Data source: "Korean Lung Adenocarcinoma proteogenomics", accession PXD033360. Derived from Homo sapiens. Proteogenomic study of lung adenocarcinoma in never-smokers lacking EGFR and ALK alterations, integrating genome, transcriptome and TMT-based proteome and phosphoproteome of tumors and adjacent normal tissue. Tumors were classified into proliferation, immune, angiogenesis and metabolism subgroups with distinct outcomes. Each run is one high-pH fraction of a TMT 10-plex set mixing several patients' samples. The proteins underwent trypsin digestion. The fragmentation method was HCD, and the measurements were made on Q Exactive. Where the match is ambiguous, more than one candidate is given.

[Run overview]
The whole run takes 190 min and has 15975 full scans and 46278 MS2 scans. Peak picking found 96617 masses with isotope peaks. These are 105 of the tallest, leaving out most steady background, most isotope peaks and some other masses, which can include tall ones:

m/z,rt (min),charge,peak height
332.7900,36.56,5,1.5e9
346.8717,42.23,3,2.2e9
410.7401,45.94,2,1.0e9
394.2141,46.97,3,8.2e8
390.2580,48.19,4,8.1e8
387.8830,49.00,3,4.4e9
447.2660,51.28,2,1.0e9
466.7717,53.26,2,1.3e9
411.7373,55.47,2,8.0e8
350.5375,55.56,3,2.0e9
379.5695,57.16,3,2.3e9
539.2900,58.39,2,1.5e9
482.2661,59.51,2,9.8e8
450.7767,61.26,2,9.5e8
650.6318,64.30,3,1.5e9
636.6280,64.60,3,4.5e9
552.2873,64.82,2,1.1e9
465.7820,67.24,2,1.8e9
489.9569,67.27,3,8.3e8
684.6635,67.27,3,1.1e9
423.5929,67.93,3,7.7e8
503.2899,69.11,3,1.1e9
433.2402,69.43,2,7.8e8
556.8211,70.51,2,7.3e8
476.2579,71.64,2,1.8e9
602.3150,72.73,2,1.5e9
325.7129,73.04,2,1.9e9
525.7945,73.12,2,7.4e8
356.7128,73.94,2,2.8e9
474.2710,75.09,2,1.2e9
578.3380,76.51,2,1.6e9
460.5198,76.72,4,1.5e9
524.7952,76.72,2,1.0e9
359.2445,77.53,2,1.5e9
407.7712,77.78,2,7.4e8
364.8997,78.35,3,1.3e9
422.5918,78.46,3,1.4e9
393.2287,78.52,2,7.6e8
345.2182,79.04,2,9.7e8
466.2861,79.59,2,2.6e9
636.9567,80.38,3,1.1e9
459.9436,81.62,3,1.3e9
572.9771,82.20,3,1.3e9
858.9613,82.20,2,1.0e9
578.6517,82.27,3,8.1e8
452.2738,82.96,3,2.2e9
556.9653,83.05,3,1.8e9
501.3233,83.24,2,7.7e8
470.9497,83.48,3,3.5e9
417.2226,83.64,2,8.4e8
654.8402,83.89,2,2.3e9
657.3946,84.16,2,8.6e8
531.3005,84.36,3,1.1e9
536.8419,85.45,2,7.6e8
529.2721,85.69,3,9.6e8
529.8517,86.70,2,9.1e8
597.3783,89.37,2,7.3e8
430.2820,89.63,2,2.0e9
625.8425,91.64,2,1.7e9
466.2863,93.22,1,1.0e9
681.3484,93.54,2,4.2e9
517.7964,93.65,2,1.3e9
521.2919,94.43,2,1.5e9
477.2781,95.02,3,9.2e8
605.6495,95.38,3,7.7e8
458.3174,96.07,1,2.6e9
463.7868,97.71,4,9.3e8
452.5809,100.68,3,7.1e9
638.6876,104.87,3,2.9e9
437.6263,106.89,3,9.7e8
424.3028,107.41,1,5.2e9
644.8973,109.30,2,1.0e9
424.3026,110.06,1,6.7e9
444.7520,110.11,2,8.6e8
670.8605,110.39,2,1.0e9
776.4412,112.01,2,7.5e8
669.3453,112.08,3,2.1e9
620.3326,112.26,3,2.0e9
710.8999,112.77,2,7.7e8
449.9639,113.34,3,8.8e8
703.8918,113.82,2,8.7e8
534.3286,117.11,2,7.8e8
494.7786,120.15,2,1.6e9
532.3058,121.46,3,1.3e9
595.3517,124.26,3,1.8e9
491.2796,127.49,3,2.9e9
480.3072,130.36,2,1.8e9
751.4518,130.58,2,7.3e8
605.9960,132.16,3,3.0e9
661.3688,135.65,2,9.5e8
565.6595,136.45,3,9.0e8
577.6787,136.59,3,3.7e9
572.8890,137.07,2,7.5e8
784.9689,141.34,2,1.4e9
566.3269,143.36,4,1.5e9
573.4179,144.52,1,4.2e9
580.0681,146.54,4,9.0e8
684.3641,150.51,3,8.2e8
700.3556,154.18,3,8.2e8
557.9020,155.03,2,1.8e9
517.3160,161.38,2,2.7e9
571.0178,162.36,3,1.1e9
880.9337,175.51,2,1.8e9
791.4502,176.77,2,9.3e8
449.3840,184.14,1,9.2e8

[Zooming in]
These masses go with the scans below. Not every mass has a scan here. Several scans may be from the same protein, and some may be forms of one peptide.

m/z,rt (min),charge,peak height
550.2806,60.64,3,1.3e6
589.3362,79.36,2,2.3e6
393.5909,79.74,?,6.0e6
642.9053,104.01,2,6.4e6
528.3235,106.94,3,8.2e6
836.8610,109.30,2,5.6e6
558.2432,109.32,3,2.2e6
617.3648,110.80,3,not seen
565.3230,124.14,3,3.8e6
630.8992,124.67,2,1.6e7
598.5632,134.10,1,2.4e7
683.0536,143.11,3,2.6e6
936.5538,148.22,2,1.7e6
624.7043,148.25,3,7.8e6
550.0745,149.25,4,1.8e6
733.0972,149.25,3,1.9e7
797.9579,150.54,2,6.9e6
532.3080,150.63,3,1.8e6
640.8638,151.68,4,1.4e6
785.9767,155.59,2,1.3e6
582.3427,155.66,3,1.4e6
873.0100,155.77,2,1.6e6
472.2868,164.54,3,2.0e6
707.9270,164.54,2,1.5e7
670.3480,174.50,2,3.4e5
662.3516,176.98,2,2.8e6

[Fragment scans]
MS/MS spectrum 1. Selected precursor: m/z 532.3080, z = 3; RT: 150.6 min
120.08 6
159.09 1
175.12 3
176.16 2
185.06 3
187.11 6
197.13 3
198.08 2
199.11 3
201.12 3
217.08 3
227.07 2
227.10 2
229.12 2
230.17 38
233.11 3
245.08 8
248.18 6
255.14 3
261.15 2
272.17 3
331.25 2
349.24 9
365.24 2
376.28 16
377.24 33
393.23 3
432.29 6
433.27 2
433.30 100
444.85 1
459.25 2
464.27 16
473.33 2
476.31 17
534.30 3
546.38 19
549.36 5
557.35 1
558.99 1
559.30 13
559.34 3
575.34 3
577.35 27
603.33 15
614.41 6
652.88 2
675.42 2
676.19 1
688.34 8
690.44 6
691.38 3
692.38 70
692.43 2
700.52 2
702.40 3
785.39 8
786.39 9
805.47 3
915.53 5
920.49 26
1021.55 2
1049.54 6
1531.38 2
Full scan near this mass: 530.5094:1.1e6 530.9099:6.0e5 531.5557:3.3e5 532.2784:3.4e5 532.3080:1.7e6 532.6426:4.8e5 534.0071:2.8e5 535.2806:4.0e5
Candidates, best first:
1) (tmt)-FVTDIDELGK(tmt): 0.99
Protein: Cyclin-dependent kinase 6 (CDK6, Q00534)
Peak assignments: y1+ = 376.28, y2+ = 433.30, y3+ = 546.38, y4+ = 675.42, b1+ = 377.24, b2+ = 476.31, b3+ = 577.35, b4+ = 692.38, b5+ = 805.47, b6+ = 920.49, b7+ = 1049.54, b3-H2O+ = 559.34, a1+ = 349.24, a3+ = 549.36, internal VT = 201.12, internal TD = 217.08, internal DE-H2O = 227.07, internal DI = 229.12, internal DE = 245.08, immonium F = 120.08, cleaved tag = 230.17

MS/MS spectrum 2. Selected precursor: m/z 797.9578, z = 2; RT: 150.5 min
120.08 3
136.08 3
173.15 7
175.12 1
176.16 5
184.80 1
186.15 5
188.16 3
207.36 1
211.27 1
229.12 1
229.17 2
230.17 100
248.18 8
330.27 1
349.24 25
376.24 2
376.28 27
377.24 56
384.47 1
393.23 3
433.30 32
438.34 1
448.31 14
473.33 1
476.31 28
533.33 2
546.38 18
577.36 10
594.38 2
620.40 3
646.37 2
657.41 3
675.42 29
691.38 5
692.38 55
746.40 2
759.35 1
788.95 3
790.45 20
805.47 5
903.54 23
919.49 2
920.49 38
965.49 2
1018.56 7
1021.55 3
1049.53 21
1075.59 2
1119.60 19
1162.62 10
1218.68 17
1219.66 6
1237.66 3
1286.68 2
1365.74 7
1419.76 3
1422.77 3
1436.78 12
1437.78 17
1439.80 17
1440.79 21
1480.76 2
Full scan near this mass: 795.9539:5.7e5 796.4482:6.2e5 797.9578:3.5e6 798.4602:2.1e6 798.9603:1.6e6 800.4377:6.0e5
The same neutral mass as scan 1, in a different charge state and at about the same time. Shared peaks include scan 1's b4+, b5+, b6+, b7+, y1+, y2+, y3+ and y4+.
Candidates, best first:
1) (tmt)-FVTDIDELGK(tmt): 0.99
Protein: Cyclin-dependent kinase 6 (CDK6, Q00534)
Peak assignments: y1+ = 376.28, y2+ = 433.30, y3+ = 546.38, y4+ = 675.42, y5+ = 790.45, y6+ = 903.54, y7+ = 1018.56, y8+ = 1119.60, y9+ = 1218.68, b1+ = 377.24, b2+ = 476.31, b3+ = 577.36, b4+ = 692.38, b5+ = 805.47, b6+ = 920.49, b7+ = 1049.53, b8+ = 1162.62, y4-H2O+ = 657.41, a1+ = 349.24, a2+ = 448.31, a7+ = 1021.55, prec-H2O++ = 788.95, internal DI = 229.12, immonium F = 120.08, cleaved tag = 230.17

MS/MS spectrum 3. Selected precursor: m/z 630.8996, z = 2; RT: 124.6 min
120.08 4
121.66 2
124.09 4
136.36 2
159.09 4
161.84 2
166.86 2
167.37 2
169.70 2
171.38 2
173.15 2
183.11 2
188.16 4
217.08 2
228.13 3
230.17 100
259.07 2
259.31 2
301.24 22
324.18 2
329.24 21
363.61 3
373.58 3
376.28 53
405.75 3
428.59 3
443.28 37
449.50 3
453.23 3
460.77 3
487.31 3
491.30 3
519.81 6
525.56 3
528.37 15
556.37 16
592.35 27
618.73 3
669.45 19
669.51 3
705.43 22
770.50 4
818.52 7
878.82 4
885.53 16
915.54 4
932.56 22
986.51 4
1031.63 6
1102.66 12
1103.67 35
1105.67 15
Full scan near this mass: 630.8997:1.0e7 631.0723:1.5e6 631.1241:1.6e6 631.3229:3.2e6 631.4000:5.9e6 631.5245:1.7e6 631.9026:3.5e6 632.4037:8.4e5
Candidates, best first:
1) (tmt)-VNILTDK(tmt): 0.99
Protein: Spectrin alpha chain, erythrocytic 1 (SPTA1, P02549)
Peak assignments: y1+ = 376.28, y2+ = 491.30, y3+ = 592.35, y4+ = 705.43, y5+ = 818.52, y6+ = 932.56, b1+ = 329.24, b2+ = 443.28, b3+ = 556.37, b4+ = 669.45, b5+ = 770.50, b6+ = 885.53, y6-NH3+ = 915.54, a1+ = 301.24, a3+ = 528.37, internal NI = 228.13, cleaved tag = 230.17

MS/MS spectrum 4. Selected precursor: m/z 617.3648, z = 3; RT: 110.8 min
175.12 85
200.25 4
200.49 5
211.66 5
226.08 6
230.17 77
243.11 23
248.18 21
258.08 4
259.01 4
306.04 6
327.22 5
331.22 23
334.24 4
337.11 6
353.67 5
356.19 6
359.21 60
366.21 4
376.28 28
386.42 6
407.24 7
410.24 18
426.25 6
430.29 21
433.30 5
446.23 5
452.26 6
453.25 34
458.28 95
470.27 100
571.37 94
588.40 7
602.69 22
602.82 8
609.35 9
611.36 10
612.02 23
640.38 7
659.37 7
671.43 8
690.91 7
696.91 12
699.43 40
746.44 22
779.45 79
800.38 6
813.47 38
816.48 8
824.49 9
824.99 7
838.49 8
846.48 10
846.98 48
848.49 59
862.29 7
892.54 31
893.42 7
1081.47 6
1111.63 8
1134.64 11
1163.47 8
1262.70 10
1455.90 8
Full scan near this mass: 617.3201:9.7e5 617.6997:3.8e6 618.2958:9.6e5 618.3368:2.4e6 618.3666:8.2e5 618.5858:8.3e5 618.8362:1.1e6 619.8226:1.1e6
Candidates, best first:
1) (tmt)-EVLQNQLGIRPPTR: 0.99
Protein: E3 ubiquitin-protein ligase HUWE1 (HUWE1, Q7Z6Z7)
Peak assignments: y1+ = 175.12, y4+ = 470.27, y12++ = 696.91, y13++ = 746.44, b1+ = 359.21, b2+ = 458.28, b3+ = 571.37, b4+ = 699.43, b5+ = 813.47, b8+ = 1111.63, b10++ = 690.91, b13++ = 838.49, y3-NH3+ = 356.19, y4-H2O+ = 452.26, y4-NH3+ = 453.25, y5-NH3+ = 609.35, y7-NH3+ = 779.45, y8-NH3+ = 892.54, y10-NH3+ = 1134.64, y11-NH3+ = 1262.70, a1+ = 331.22, a2+ = 430.29, a4+ = 671.43, prec-H2O+++ = 611.36, internal QN = 243.11, internal GIR = 327.22, cleaved tag = 230.17

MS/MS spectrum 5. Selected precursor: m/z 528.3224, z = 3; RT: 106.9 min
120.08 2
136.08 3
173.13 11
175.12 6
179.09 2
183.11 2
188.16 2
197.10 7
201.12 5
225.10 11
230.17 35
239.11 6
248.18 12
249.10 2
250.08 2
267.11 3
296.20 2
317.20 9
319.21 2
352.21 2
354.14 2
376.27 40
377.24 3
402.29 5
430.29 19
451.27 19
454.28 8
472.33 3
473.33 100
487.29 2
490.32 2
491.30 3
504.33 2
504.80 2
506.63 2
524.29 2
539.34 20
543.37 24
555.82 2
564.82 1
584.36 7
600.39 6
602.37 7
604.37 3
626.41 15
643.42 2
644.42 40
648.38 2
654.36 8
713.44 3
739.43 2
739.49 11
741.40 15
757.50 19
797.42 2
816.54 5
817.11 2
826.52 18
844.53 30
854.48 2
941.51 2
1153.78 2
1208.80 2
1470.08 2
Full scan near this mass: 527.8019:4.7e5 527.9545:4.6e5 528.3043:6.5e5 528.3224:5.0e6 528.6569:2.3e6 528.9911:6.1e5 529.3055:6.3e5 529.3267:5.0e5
Candidates, best first:
1) (tmt)-SILTLSHEPK(tmt): 0.99
Protein: E3 ubiquitin-protein ligase HUWE1 (HUWE1, Q7Z6Z7)
Peak assignments: y1+ = 376.27, y2+ = 473.33, y3+ = 602.37, y4+ = 739.43, b1+ = 317.20, b2+ = 430.29, b3+ = 543.37, b4+ = 644.42, b5+ = 757.50, b6+ = 844.53, b7++ = 491.30, b8++ = 555.82, y3-H2O+ = 584.36, b4-H2O+ = 626.41, b5-H2O+ = 739.49, b6-H2O+ = 826.52, a2+ = 402.29, a6+ = 816.54, internal LS-CO = 173.13, internal LS-H2O = 183.11, internal SH-CO = 197.10, internal LS = 201.12, internal SH = 225.10, internal HE-CO = 239.11, internal HE-H2O = 249.10, internal HE = 267.11, internal SHE = 354.14, cleaved tag = 230.17

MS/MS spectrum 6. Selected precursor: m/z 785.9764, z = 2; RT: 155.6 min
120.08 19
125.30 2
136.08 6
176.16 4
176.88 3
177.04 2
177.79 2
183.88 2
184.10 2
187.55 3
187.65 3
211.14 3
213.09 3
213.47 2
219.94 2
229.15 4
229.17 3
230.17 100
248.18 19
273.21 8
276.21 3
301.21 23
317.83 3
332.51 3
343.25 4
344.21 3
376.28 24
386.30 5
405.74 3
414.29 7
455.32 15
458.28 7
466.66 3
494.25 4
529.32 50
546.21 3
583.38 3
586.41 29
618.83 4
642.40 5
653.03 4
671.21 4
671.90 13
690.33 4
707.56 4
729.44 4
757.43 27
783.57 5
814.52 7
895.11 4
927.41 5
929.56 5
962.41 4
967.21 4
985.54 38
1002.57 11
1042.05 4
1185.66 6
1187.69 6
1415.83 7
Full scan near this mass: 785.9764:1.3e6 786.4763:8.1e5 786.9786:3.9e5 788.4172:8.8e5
Candidates, best first:
1) (tmt)-ALDIDLDK(tmt)PL: 0.99
Protein: AP-3 complex subunit delta-1 (AP3D1, O14617)
Peak assignments: y2+ = 229.15, y3+ = 586.41, y5+ = 814.52, b1+ = 301.21, b2+ = 414.29, b3+ = 529.32, b4+ = 642.40, b5+ = 757.43, b7+ = 985.54, b8++ = 671.90, y2-H2O+ = 211.14, a1+ = 273.21, a2+ = 386.30, cleaved tag = 230.17

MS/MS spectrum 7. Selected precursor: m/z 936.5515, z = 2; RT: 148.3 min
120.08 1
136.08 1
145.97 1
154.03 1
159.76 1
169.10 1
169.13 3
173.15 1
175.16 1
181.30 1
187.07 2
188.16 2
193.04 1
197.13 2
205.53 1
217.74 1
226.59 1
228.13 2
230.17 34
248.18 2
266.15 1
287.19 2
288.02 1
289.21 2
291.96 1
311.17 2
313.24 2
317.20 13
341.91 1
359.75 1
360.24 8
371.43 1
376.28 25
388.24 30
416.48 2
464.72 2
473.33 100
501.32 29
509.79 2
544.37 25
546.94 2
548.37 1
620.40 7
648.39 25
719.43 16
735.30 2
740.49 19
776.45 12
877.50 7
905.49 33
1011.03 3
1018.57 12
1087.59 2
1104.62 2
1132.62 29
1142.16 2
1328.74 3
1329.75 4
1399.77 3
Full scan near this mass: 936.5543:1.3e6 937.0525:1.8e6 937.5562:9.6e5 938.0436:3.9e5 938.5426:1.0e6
Candidates, best first:
1) (tmt)-SALFAGELNPVAPK(tmt): 0.99
Protein: AP-3 complex subunit delta-1 (AP3D1, O14617)
Peak assignments: y1+ = 376.28, y2+ = 473.33, y3+ = 544.37, y5+ = 740.49, b1+ = 317.20, b2+ = 388.24, b3+ = 501.32, b4+ = 648.39, b5+ = 719.43, b6+ = 776.45, b7+ = 905.49, b8+ = 1018.57, b9+ = 1132.62, b11+ = 1328.74, b12+ = 1399.77, a1+ = 289.21, a2+ = 360.24, a4+ = 620.40, a7+ = 877.50, a9+ = 1104.62, internal AP = 169.10, internal PV-CO = 169.13, internal GE = 187.07, internal PV = 197.13, internal LN = 228.13, internal NPV = 311.17, immonium F = 120.08, cleaved tag = 230.17, b11+ iso1 = 1329.75

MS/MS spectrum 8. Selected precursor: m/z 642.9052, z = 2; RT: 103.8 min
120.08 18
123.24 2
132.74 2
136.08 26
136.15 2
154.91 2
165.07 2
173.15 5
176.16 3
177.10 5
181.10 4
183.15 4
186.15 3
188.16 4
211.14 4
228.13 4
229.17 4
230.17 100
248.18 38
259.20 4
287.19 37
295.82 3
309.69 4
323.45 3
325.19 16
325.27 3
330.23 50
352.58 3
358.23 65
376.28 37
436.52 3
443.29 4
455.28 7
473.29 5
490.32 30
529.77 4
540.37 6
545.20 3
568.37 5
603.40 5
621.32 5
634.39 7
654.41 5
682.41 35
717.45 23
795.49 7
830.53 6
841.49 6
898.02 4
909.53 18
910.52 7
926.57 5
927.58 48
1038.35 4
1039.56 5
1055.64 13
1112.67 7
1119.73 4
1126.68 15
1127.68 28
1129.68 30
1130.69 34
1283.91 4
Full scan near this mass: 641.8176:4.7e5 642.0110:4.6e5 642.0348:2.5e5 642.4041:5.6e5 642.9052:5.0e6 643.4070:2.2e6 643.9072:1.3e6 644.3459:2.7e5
Candidates, best first:
1) (tmt)-GAPLNINK(tmt): 0.99
Protein: TBC1 domain family member 5 (TBC1D5, Q92609)
Peak assignments: y1+ = 376.28, y2+ = 490.32, y3+ = 603.40, y4+ = 717.45, y5+ = 830.53, y6+ = 927.58, b1+ = 287.19, b2+ = 358.23, b3+ = 455.28, b4+ = 568.37, b5+ = 682.41, b6+ = 795.49, b7+ = 909.53, y2-NH3+ = 473.29, a1+ = 259.20, a2+ = 330.23, a4+ = 540.37, a5+ = 654.41, prec-NH3++ = 634.39, internal PL-CO = 183.15, internal PL = 211.14, internal LN = 228.13, internal PLN = 325.19, cleaved tag = 230.17

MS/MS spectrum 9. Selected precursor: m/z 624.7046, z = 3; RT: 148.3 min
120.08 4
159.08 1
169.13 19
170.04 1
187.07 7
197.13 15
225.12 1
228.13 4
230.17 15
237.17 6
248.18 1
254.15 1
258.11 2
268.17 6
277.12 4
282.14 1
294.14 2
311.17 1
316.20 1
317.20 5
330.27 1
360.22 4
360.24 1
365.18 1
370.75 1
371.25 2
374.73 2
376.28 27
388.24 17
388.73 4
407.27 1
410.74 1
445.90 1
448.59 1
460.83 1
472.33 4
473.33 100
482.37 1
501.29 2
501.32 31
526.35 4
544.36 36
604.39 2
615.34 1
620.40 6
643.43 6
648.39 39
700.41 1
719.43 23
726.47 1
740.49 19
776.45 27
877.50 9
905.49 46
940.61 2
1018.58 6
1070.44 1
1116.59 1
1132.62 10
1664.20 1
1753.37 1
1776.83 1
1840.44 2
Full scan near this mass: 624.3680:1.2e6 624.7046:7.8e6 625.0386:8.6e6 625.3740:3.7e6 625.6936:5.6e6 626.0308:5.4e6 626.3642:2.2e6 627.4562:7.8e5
The same neutral mass as scan 7, in a different charge state and at about the same time. The peaks in common include that scan's b6+, b7+, b8+, b9+, y1+, y2+, y3+ and y5+.
Candidates, best first:
1) (tmt)-SALFAGELNPVAPK(tmt): 0.99
Protein: AP-3 complex subunit delta-1 (AP3D1, O14617)
Peak assignments: y1+ = 376.28, y2+ = 473.33, y2++ = 237.17, y3+ = 544.36, y4+ = 643.43, y5+ = 740.49, y5++ = 370.75, b1+ = 317.20, b2+ = 388.24, b3+ = 501.32, b4+ = 648.39, b5+ = 719.43, b6+ = 776.45, b7+ = 905.49, b8+ = 1018.58, b9+ = 1132.62, y3-H2O+ = 526.35, a2+ = 360.24, a4+ = 620.40, a7+ = 877.50, internal GE-CO = 159.08, internal PV-CO = 169.13, internal GE = 187.07, internal PV = 197.13, internal LN = 228.13, internal AGE = 258.11, internal PVA = 268.17, internal NPV = 311.17, immonium F = 120.08, cleaved tag = 230.17

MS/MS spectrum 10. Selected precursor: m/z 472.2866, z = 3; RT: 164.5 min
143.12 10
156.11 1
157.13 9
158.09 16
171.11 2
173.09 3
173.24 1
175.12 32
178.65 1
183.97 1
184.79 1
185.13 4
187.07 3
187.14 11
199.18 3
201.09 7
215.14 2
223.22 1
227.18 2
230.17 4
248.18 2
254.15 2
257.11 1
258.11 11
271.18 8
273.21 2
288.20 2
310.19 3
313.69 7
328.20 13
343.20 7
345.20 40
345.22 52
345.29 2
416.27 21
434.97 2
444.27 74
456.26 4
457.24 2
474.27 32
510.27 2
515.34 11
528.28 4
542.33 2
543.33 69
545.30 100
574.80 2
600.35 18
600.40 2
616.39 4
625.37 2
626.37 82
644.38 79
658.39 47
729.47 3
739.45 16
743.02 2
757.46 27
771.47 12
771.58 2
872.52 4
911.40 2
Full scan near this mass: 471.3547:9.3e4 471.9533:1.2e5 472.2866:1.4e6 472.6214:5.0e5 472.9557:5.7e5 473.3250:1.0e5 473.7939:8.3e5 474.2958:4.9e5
Candidates, best first:
1) (tmt)-DVVTLLAEGLR: 0.99
Protein: Branched-chain alpha-ketoacid dehydrogenase kinase (BCKDK, O14874)
Peak assignments: y1+ = 175.12, y2+ = 288.20, y3+ = 345.22, y4+ = 474.27, y5+ = 545.30, y6+ = 658.39, y7+ = 771.47, y8+ = 872.52, b1+ = 345.20, b2+ = 444.27, b3+ = 543.33, b4+ = 644.38, b5+ = 757.46, y1-NH3+ = 158.09, y2-NH3+ = 271.18, y3-NH3+ = 328.20, y4-H2O+ = 456.26, y4-NH3+ = 457.24, y5-NH3+ = 528.28, b4-H2O+ = 626.37, b5-H2O+ = 739.45, a2+ = 416.27, a3+ = 515.34, a4+ = 616.39, a5+ = 729.47, internal GL-CO = 143.12, internal LA-CO = 157.13, internal GL = 171.11, internal AE-CO = 173.09, internal LA = 185.13, internal EG = 187.07, internal TL-CO = 187.14, internal LL-CO = 199.18, internal AE = 201.09, internal TL = 215.14, internal LL = 227.18, internal AEG = 258.11, cleaved tag = 230.17

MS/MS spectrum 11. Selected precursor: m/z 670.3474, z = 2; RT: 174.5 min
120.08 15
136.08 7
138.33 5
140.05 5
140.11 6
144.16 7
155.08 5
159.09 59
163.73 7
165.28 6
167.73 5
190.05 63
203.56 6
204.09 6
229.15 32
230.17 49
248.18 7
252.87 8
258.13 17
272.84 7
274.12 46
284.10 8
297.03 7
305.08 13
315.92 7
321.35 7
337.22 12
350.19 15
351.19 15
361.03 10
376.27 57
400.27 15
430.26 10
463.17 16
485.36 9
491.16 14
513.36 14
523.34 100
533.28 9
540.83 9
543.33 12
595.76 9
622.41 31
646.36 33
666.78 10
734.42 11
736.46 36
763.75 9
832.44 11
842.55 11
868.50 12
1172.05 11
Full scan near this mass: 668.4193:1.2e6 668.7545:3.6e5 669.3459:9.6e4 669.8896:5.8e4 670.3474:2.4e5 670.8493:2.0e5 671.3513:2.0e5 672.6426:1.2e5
Candidates, best first:
1) (ac)-M(ox)DWLNVFK(tmt): 0.99
Protein: Isoform 2 of SH2/SH3 adapter protein NCK1 (NCK1, P16333-2)
Peak assignments: y1+ = 376.27, y2+ = 523.34, y3+ = 622.41, y4+ = 736.46, b1+ = 190.05, b2+ = 305.08, b3+ = 491.16, a3+ = 463.17, immonium F = 120.08, immonium W = 159.09, cleaved tag = 230.17

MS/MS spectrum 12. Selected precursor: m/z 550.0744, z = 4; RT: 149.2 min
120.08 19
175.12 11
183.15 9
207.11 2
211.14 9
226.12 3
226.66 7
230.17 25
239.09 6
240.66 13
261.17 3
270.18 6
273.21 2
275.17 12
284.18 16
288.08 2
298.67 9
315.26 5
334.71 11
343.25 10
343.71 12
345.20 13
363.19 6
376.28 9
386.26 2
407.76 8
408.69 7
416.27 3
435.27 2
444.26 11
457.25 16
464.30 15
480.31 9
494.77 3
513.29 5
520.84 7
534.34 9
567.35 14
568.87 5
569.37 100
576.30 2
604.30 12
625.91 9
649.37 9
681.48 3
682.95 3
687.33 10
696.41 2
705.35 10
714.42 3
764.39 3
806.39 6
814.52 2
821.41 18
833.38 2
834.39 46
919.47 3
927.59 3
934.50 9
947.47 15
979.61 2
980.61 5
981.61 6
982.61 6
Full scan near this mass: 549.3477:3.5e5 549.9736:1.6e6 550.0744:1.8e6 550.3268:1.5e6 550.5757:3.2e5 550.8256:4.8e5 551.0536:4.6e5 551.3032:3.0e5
Candidates, best first:
1) (tmt)-DVC(cam)TELLPLIK(tmt)PQGR: 0.99
Protein: Carbonyl reductase [NADPH] 1 (CBR1, P16152)
Peak assignments: y1+ = 175.12, y4+ = 457.25, y5+ = 814.52, y5++ = 407.76, y6+ = 927.59, y6++ = 464.30, y7++ = 520.84, y8++ = 569.37, y9++ = 625.91, b1+ = 345.20, b2+ = 444.26, b3+ = 604.30, b4+ = 705.35, b5+ = 834.39, b6+ = 947.47, b4-H2O+ = 687.33, a2+ = 416.27, a3+ = 576.30, a5+ = 806.39, a6+ = 919.47, internal LP-CO = 183.15, internal LP = 211.14, internal PQ = 226.12, internal PLIK(tmt) = 681.48, cleaved tag = 230.17
Likely interfering peptide: (tmt)-LHSFLGDDVFLR/3 at m/z 549.97, with y3+ = 435.27, b2+ = 480.31, y4+ = 534.34, b3+ = 567.35, y5+ = 649.37, b4+ = 714.42, y6+ = 764.39, y7+ = 821.41, y8+ = 934.50

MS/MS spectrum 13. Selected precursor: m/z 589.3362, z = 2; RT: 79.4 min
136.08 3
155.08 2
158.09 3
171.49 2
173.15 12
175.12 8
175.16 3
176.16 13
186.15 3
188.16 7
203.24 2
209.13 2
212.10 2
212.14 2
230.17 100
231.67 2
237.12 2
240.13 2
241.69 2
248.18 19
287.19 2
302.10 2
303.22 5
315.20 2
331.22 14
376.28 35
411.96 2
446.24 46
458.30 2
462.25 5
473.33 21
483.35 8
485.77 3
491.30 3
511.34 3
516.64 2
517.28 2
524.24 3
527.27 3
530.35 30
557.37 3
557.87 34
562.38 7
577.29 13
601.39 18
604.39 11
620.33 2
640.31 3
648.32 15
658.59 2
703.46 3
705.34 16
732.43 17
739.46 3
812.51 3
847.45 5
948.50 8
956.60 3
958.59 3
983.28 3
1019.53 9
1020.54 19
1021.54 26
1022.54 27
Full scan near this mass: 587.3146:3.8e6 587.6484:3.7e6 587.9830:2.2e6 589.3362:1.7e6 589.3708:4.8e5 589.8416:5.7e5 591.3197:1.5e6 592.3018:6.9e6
Candidates, best first:
1) (tmt)-TDMAGPK(tmt): 0.99
Protein: Carbonyl reductase [NADPH] 1 (CBR1, P16152)
Peak assignments: y1+ = 376.28, y2+ = 473.33, y3+ = 530.35, y4+ = 601.39, y5+ = 732.43, y6+ = 847.45, b1+ = 331.22, b2+ = 446.24, b3+ = 577.29, b4+ = 648.32, b5+ = 705.34, a1+ = 303.22, a4+ = 620.33, cleaved tag = 230.17

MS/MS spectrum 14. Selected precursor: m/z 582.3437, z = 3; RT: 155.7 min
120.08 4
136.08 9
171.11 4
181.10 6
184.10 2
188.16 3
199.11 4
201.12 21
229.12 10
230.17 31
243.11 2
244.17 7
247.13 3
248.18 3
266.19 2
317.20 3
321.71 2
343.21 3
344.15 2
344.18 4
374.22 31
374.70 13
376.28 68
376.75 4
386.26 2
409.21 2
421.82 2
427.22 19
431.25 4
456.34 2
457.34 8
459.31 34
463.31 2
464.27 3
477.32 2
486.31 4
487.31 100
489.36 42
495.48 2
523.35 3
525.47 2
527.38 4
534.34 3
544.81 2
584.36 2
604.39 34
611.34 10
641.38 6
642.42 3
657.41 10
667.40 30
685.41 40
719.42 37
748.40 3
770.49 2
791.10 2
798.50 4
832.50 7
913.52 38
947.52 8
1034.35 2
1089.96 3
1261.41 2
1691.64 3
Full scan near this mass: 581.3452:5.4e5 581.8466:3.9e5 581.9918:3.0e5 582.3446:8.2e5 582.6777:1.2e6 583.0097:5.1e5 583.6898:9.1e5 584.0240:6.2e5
Candidates, best first:
1) (tmt)-SGLPTIDIDDLK(tmt): 0.99
Protein: E3 ubiquitin-protein ligase HUWE1 (HUWE1, Q7Z6Z7)
Peak assignments: y1+ = 376.28, y2+ = 489.36, y3+ = 604.39, y4+ = 719.42, y5+ = 832.50, y6+ = 947.52, b1+ = 317.20, b2+ = 374.22, b3+ = 487.31, b4+ = 584.36, b5+ = 685.41, b6+ = 798.50, b7+ = 913.52, b5-H2O+ = 667.40, a3+ = 459.31, a5+ = 657.41, internal GL = 171.11, internal PT-H2O = 181.10, internal PT = 199.11, internal ID-CO = 201.12, internal ID = 229.12, internal DID = 344.15, internal PTID = 427.22, cleaved tag = 230.17

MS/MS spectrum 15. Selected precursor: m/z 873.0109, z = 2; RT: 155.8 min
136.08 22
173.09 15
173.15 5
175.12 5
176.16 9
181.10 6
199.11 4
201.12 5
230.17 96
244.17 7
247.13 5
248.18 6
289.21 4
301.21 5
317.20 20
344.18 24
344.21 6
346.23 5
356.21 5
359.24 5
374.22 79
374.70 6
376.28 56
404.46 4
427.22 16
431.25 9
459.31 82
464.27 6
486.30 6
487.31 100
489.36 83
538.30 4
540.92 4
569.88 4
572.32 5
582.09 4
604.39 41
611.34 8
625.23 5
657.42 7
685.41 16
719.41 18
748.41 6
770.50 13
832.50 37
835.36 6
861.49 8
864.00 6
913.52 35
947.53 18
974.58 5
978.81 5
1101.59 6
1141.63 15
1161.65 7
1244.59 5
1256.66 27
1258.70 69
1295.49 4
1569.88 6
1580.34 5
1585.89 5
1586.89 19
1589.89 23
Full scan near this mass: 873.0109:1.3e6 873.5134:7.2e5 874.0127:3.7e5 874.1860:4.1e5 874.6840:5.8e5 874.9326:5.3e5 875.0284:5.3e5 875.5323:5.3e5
Same neutral mass as scan 14, in a different charge state and at about the same time. The peaks in common include that scan's b5+, b7+, y1+, y2+, y3+, y4+, y5+ and y6+.
Candidates, best first:
1) (tmt)-SGLPTIDIDDLK(tmt): 0.99
Protein: E3 ubiquitin-protein ligase HUWE1 (HUWE1, Q7Z6Z7)
Peak assignments: y1+ = 376.28, y2+ = 489.36, y3+ = 604.39, y4+ = 719.41, y5+ = 832.50, y6+ = 947.53, y8+ = 1161.65, y9+ = 1258.70, b1+ = 317.20, b2+ = 374.22, b3+ = 487.31, b5+ = 685.41, b7+ = 913.52, b9+ = 1141.63, b10+ = 1256.66, y8-H2O++ = 572.32, b2-H2O+ = 356.21, a1+ = 289.21, a2+ = 346.23, a3+ = 459.31, a5+ = 657.42, prec-H2O++ = 864.00, internal PT-H2O = 181.10, internal PT = 199.11, internal PTID = 427.22, cleaved tag = 230.17

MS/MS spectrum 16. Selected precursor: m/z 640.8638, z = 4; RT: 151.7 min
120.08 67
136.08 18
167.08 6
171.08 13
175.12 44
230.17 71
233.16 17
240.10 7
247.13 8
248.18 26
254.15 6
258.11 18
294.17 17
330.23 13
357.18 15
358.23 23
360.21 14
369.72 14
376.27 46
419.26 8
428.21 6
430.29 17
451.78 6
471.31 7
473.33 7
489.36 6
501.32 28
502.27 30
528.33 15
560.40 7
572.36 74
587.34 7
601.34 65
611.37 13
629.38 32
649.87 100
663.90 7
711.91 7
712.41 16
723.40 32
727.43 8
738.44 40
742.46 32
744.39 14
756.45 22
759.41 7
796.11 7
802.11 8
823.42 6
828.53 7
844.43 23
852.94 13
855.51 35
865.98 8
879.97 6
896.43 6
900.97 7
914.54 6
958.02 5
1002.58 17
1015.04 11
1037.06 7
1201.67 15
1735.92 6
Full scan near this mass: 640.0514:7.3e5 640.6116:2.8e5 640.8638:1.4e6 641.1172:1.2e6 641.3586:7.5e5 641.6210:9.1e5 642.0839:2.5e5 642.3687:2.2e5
Candidates, best first:
1) (tmt)-QIGTLLAELREYNLEQQRR isolated at M+1: 0.99
Protein: E3 ubiquitin-protein ligase HUWE1 (HUWE1, Q7Z6Z7)
Peak assignments: y1+ = 175.12, y4+ = 587.34, y4++ = 294.17, y11+++ = 502.27, y13++ = 852.94, b1+ = 358.23, b2+ = 471.31, b3+ = 528.33, b4+ = 629.38, b5+ = 742.46, b11++ = 727.43, b13++ = 865.98, y11-NH3++ = 744.39, y13-NH3++ = 844.43, y14-NH3++ = 900.97, b4-H2O+ = 611.37, a1+ = 330.23, internal NLE = 357.18, immonium Y = 136.08, cleaved tag = 230.17

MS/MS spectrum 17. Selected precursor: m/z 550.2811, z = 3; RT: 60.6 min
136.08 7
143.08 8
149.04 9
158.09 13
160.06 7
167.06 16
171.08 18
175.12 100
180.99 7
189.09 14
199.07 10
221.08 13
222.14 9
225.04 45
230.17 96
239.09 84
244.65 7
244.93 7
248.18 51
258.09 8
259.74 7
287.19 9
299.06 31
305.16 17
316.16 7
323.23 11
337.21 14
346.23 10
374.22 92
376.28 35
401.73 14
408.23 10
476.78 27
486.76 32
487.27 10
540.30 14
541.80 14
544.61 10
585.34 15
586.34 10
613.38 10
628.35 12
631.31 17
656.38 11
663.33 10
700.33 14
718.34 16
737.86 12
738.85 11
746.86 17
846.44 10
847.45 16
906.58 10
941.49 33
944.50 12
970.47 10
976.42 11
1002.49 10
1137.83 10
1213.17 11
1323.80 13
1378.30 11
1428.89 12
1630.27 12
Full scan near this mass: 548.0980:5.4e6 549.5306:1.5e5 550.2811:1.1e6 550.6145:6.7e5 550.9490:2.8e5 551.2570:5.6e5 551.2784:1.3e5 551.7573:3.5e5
Candidates, best first:
1) (tmt)-GSPC(cam)SEEAGTLRR: 0.99
Protein: Fanconi anemia group I protein (FANCI, Q9NVI1)
Peak assignments: y1+ = 175.12, y6++ = 337.21, y7++ = 401.73, b1+ = 287.19, b2+ = 374.22, b4+ = 631.31, b5+ = 718.34, b7+ = 976.42, b12++ = 737.86, y1-NH3+ = 158.09, y5-NH3+ = 585.34, y6-NH3+ = 656.38, b5-H2O+ = 700.33, a2+ = 346.23, prec-NH3+++ = 544.61, cleaved tag = 230.17

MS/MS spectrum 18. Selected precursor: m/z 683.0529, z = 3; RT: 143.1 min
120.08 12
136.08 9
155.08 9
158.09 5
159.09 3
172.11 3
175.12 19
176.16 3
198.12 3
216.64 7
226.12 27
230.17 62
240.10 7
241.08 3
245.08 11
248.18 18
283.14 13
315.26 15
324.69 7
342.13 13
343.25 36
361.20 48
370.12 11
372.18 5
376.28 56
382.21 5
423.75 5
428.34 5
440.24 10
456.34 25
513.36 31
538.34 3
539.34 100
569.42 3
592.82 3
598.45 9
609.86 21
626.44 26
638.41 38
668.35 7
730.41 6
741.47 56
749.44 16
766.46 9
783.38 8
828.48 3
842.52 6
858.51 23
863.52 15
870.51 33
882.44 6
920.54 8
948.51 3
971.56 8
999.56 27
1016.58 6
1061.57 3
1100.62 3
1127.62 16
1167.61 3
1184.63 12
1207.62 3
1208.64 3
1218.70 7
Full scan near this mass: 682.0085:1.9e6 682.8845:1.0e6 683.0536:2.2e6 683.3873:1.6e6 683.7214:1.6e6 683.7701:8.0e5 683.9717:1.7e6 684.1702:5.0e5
Candidates, best first:
1) (tmt)-LIGIDEEQGPQVYK(tmt): 0.99
Protein: Proteasome subunit alpha type-6 (PSMA6, P60900)
Peak assignments: y1+ = 376.28, y2+ = 539.34, y3+ = 638.41, y4+ = 766.46, y5+ = 863.52, y6+ = 920.54, b1+ = 343.25, b2+ = 456.34, b3+ = 513.36, b4+ = 626.44, b5+ = 741.47, b6+ = 870.51, b7+ = 999.56, b8+ = 1127.62, b9+ = 1184.63, y4-NH3+ = 749.44, y5-NH3++ = 423.75, b9-NH3+ = 1167.61, a1+ = 315.26, a2+ = 428.34, a4+ = 598.45, a6+ = 842.52, a7+ = 971.56, internal GP = 155.08, internal PQ-CO = 198.12, internal PQ = 226.12, internal DE = 245.08, internal QGP = 283.14, internal GPQV = 382.21, immonium Y = 136.08, cleaved tag = 230.17

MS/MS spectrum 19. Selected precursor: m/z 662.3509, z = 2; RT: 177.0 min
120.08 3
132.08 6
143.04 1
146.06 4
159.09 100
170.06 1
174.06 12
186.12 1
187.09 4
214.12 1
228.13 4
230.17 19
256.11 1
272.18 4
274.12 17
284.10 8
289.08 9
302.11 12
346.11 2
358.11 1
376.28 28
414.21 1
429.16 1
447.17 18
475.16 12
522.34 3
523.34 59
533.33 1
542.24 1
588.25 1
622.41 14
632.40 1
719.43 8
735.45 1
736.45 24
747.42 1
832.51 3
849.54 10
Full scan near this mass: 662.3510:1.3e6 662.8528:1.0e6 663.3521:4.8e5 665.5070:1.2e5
Compared with scan 11, this peptide measures about 15.99 Da lighter. The peaks in common include scan 11's y1+, y2+, y3+ and y4+. Shifted by that mass: scan 11's b1+ to 174.06, b2+ to 289.08, b3+ to 475.16.
Candidates, best first:
1) (ac)-MDWLNVFK(tmt): 0.99
Protein: Isoform 2 of SH2/SH3 adapter protein NCK1 (NCK1, P16333-2)
Peak assignments: y1+ = 376.28, y2+ = 523.34, y3+ = 622.41, y4+ = 736.45, y5+ = 849.54, b1+ = 174.06, b2+ = 289.08, b3+ = 475.16, b4+ = 588.25, y4-NH3+ = 719.43, y5-NH3+ = 832.51, a1+ = 146.06, a3+ = 447.17, internal NV-CO = 186.12, internal NV = 214.12, internal LN = 228.13, internal DW-CO = 274.12, internal DW = 302.11, internal WLN = 414.21, immonium F = 120.08, immonium W = 159.09, cleaved tag = 230.17

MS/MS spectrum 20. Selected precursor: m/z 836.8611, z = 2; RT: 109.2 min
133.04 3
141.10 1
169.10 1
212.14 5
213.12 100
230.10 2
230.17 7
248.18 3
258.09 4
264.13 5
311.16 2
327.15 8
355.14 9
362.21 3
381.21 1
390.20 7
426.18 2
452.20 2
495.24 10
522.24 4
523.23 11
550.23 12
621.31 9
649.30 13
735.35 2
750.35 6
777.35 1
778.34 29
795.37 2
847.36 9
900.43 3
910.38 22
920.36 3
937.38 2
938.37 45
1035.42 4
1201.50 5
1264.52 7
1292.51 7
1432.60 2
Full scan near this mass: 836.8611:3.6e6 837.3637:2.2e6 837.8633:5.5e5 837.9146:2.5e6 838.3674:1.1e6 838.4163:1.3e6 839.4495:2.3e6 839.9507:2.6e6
Candidates, best first:
1) (tmt)-C(cam)C(cam)VEC(cam)PPC(cam)PAPP: 0.99
Protein: Immunoglobulin heavy constant gamma 2 (IGHG2, P01859)
Peak assignments: y2+ = 213.12, y4+ = 381.21, y7+ = 735.35, b1+ = 390.20, b2+ = 550.23, b3+ = 649.30, b4+ = 778.34, b5+ = 938.37, b6+ = 1035.42, b8+ = 1292.51, b5-H2O+ = 920.36, a1+ = 362.21, a2+ = 522.24, a3+ = 621.31, a4+ = 750.35, a5+ = 910.38, a8+ = 1264.52, internal PA-CO = 141.10, internal PA = 169.10, internal C(cam)P-CO = 230.10, internal C(cam)P = 258.09, internal C(cam)PP = 355.14, internal PC(cam)PA = 426.18, internal PPC(cam)P = 452.20, internal PPC(cam)PA = 523.23, immonium C(cam) = 133.04, cleaved tag = 230.17

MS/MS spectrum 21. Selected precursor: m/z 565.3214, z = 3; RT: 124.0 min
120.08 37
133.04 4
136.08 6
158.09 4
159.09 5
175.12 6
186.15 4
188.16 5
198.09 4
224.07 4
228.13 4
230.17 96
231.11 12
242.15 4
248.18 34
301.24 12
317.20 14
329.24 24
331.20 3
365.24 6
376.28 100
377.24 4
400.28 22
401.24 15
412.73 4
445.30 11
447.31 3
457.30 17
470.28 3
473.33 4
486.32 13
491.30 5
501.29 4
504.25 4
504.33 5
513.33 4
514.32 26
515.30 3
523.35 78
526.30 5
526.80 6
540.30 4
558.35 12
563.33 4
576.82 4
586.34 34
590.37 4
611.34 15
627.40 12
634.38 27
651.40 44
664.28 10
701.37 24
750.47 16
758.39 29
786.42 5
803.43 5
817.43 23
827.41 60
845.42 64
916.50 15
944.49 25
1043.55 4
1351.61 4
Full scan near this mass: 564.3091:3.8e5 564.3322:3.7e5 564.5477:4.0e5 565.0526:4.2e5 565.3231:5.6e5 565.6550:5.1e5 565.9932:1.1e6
Candidates, best first:
1) (tmt)-VAGQ(deam)DGSVVQFK(tmt): 0.99
Protein: Small ubiquitin-related modifier 3 (SUMO3, P55854) (or a close relative)
Peak assignments: y1+ = 376.28, y2+ = 523.35, y3+ = 651.40, y4+ = 750.47, b1+ = 329.24, b2+ = 400.28, b3+ = 457.30, b4+ = 586.34, b5+ = 701.37, b6+ = 758.39, b7+ = 845.42, b8+ = 944.49, y3-NH3+ = 634.38, b7-H2O+ = 827.41, a1+ = 301.24, a4+ = 558.35, a7+ = 817.43, a8+ = 916.50, internal VQ = 228.13, immonium F = 120.08, cleaved tag = 230.17

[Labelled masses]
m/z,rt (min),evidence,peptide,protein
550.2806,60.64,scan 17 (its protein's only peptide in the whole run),(tmt)-GSPC(cam)SEEAGTLRR,FANCI (rests on one peptide)
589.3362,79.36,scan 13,(tmt)-TDMAGPK(tmt),CBR1
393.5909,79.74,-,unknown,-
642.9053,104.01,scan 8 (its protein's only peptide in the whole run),(tmt)-GAPLNINK(tmt),TBC1D5 (rests on one peptide)
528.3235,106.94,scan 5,(tmt)-SILTLSHEPK(tmt),HUWE1
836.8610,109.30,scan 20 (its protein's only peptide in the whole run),(tmt)-C(cam)C(cam)VEC(cam)PPC(cam)PAPP,IGHG2 (rests on one peptide)
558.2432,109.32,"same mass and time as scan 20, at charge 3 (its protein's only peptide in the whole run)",(tmt)-C(cam)C(cam)VEC(cam)PPC(cam)PAPP,IGHG2 (rests on one peptide)
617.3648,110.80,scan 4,(tmt)-EVLQNQLGIRPPTR,HUWE1
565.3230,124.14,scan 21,(tmt)-VAGQ(deam)DGSVVQFK(tmt),SUMO3 (or a close relative)
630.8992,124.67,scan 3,(tmt)-VNILTDK(tmt),SPTA1
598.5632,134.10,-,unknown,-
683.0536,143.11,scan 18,(tmt)-LIGIDEEQGPQVYK(tmt),PSMA6
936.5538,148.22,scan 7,(tmt)-SALFAGELNPVAPK(tmt),AP3D1
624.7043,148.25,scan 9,(tmt)-SALFAGELNPVAPK(tmt),AP3D1
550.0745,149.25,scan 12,(tmt)-DVC(cam)TELLPLIK(tmt)PQGR,CBR1
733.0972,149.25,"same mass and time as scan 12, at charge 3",(tmt)-DVC(cam)TELLPLIK(tmt)PQGR,CBR1
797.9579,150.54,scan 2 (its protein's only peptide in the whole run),(tmt)-FVTDIDELGK(tmt),CDK6 (rests on one peptide)
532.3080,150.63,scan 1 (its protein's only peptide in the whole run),(tmt)-FVTDIDELGK(tmt),CDK6 (rests on one peptide)
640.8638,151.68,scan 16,(tmt)-QIGTLLAELREYNLEQQRR isolated at M+1,HUWE1
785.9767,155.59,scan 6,(tmt)-ALDIDLDK(tmt)PL,AP3D1
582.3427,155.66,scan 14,(tmt)-SGLPTIDIDDLK(tmt),HUWE1
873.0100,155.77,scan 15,(tmt)-SGLPTIDIDDLK(tmt),HUWE1
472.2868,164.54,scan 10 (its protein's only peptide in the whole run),(tmt)-DVVTLLAEGLR,BCKDK (rests on one peptide)
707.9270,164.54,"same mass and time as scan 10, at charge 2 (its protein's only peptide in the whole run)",(tmt)-DVVTLLAEGLR,BCKDK (rests on one peptide)
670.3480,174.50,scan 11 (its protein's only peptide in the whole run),(ac)-M(ox)DWLNVFK(tmt),NCK1 (rests on one peptide)
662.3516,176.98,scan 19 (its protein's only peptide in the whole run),(ac)-MDWLNVFK(tmt),NCK1 (rests on one peptide)

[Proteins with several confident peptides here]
- Scans 4, 5, 14, 15 and 16: 4 peptides of E3 ubiquitin-protein ligase HUWE1 (HUWE1, Q7Z6Z7). These scans cover residues 830-839, 2983-2996, 3637-3655 and 4252-4263 of its 4374 residues.
- Scans 6, 7 and 9: 2 peptides of AP-3 complex subunit delta-1 (AP3D1, O14617). These scans cover residues 597-610 and 801-810 of its 1153 residues.
- Scans 12 and 13: 2 peptides of Carbonyl reductase [NADPH] 1 (CBR1, P16152). These scans cover residues 120-134 and 233-239 of its 277 residues.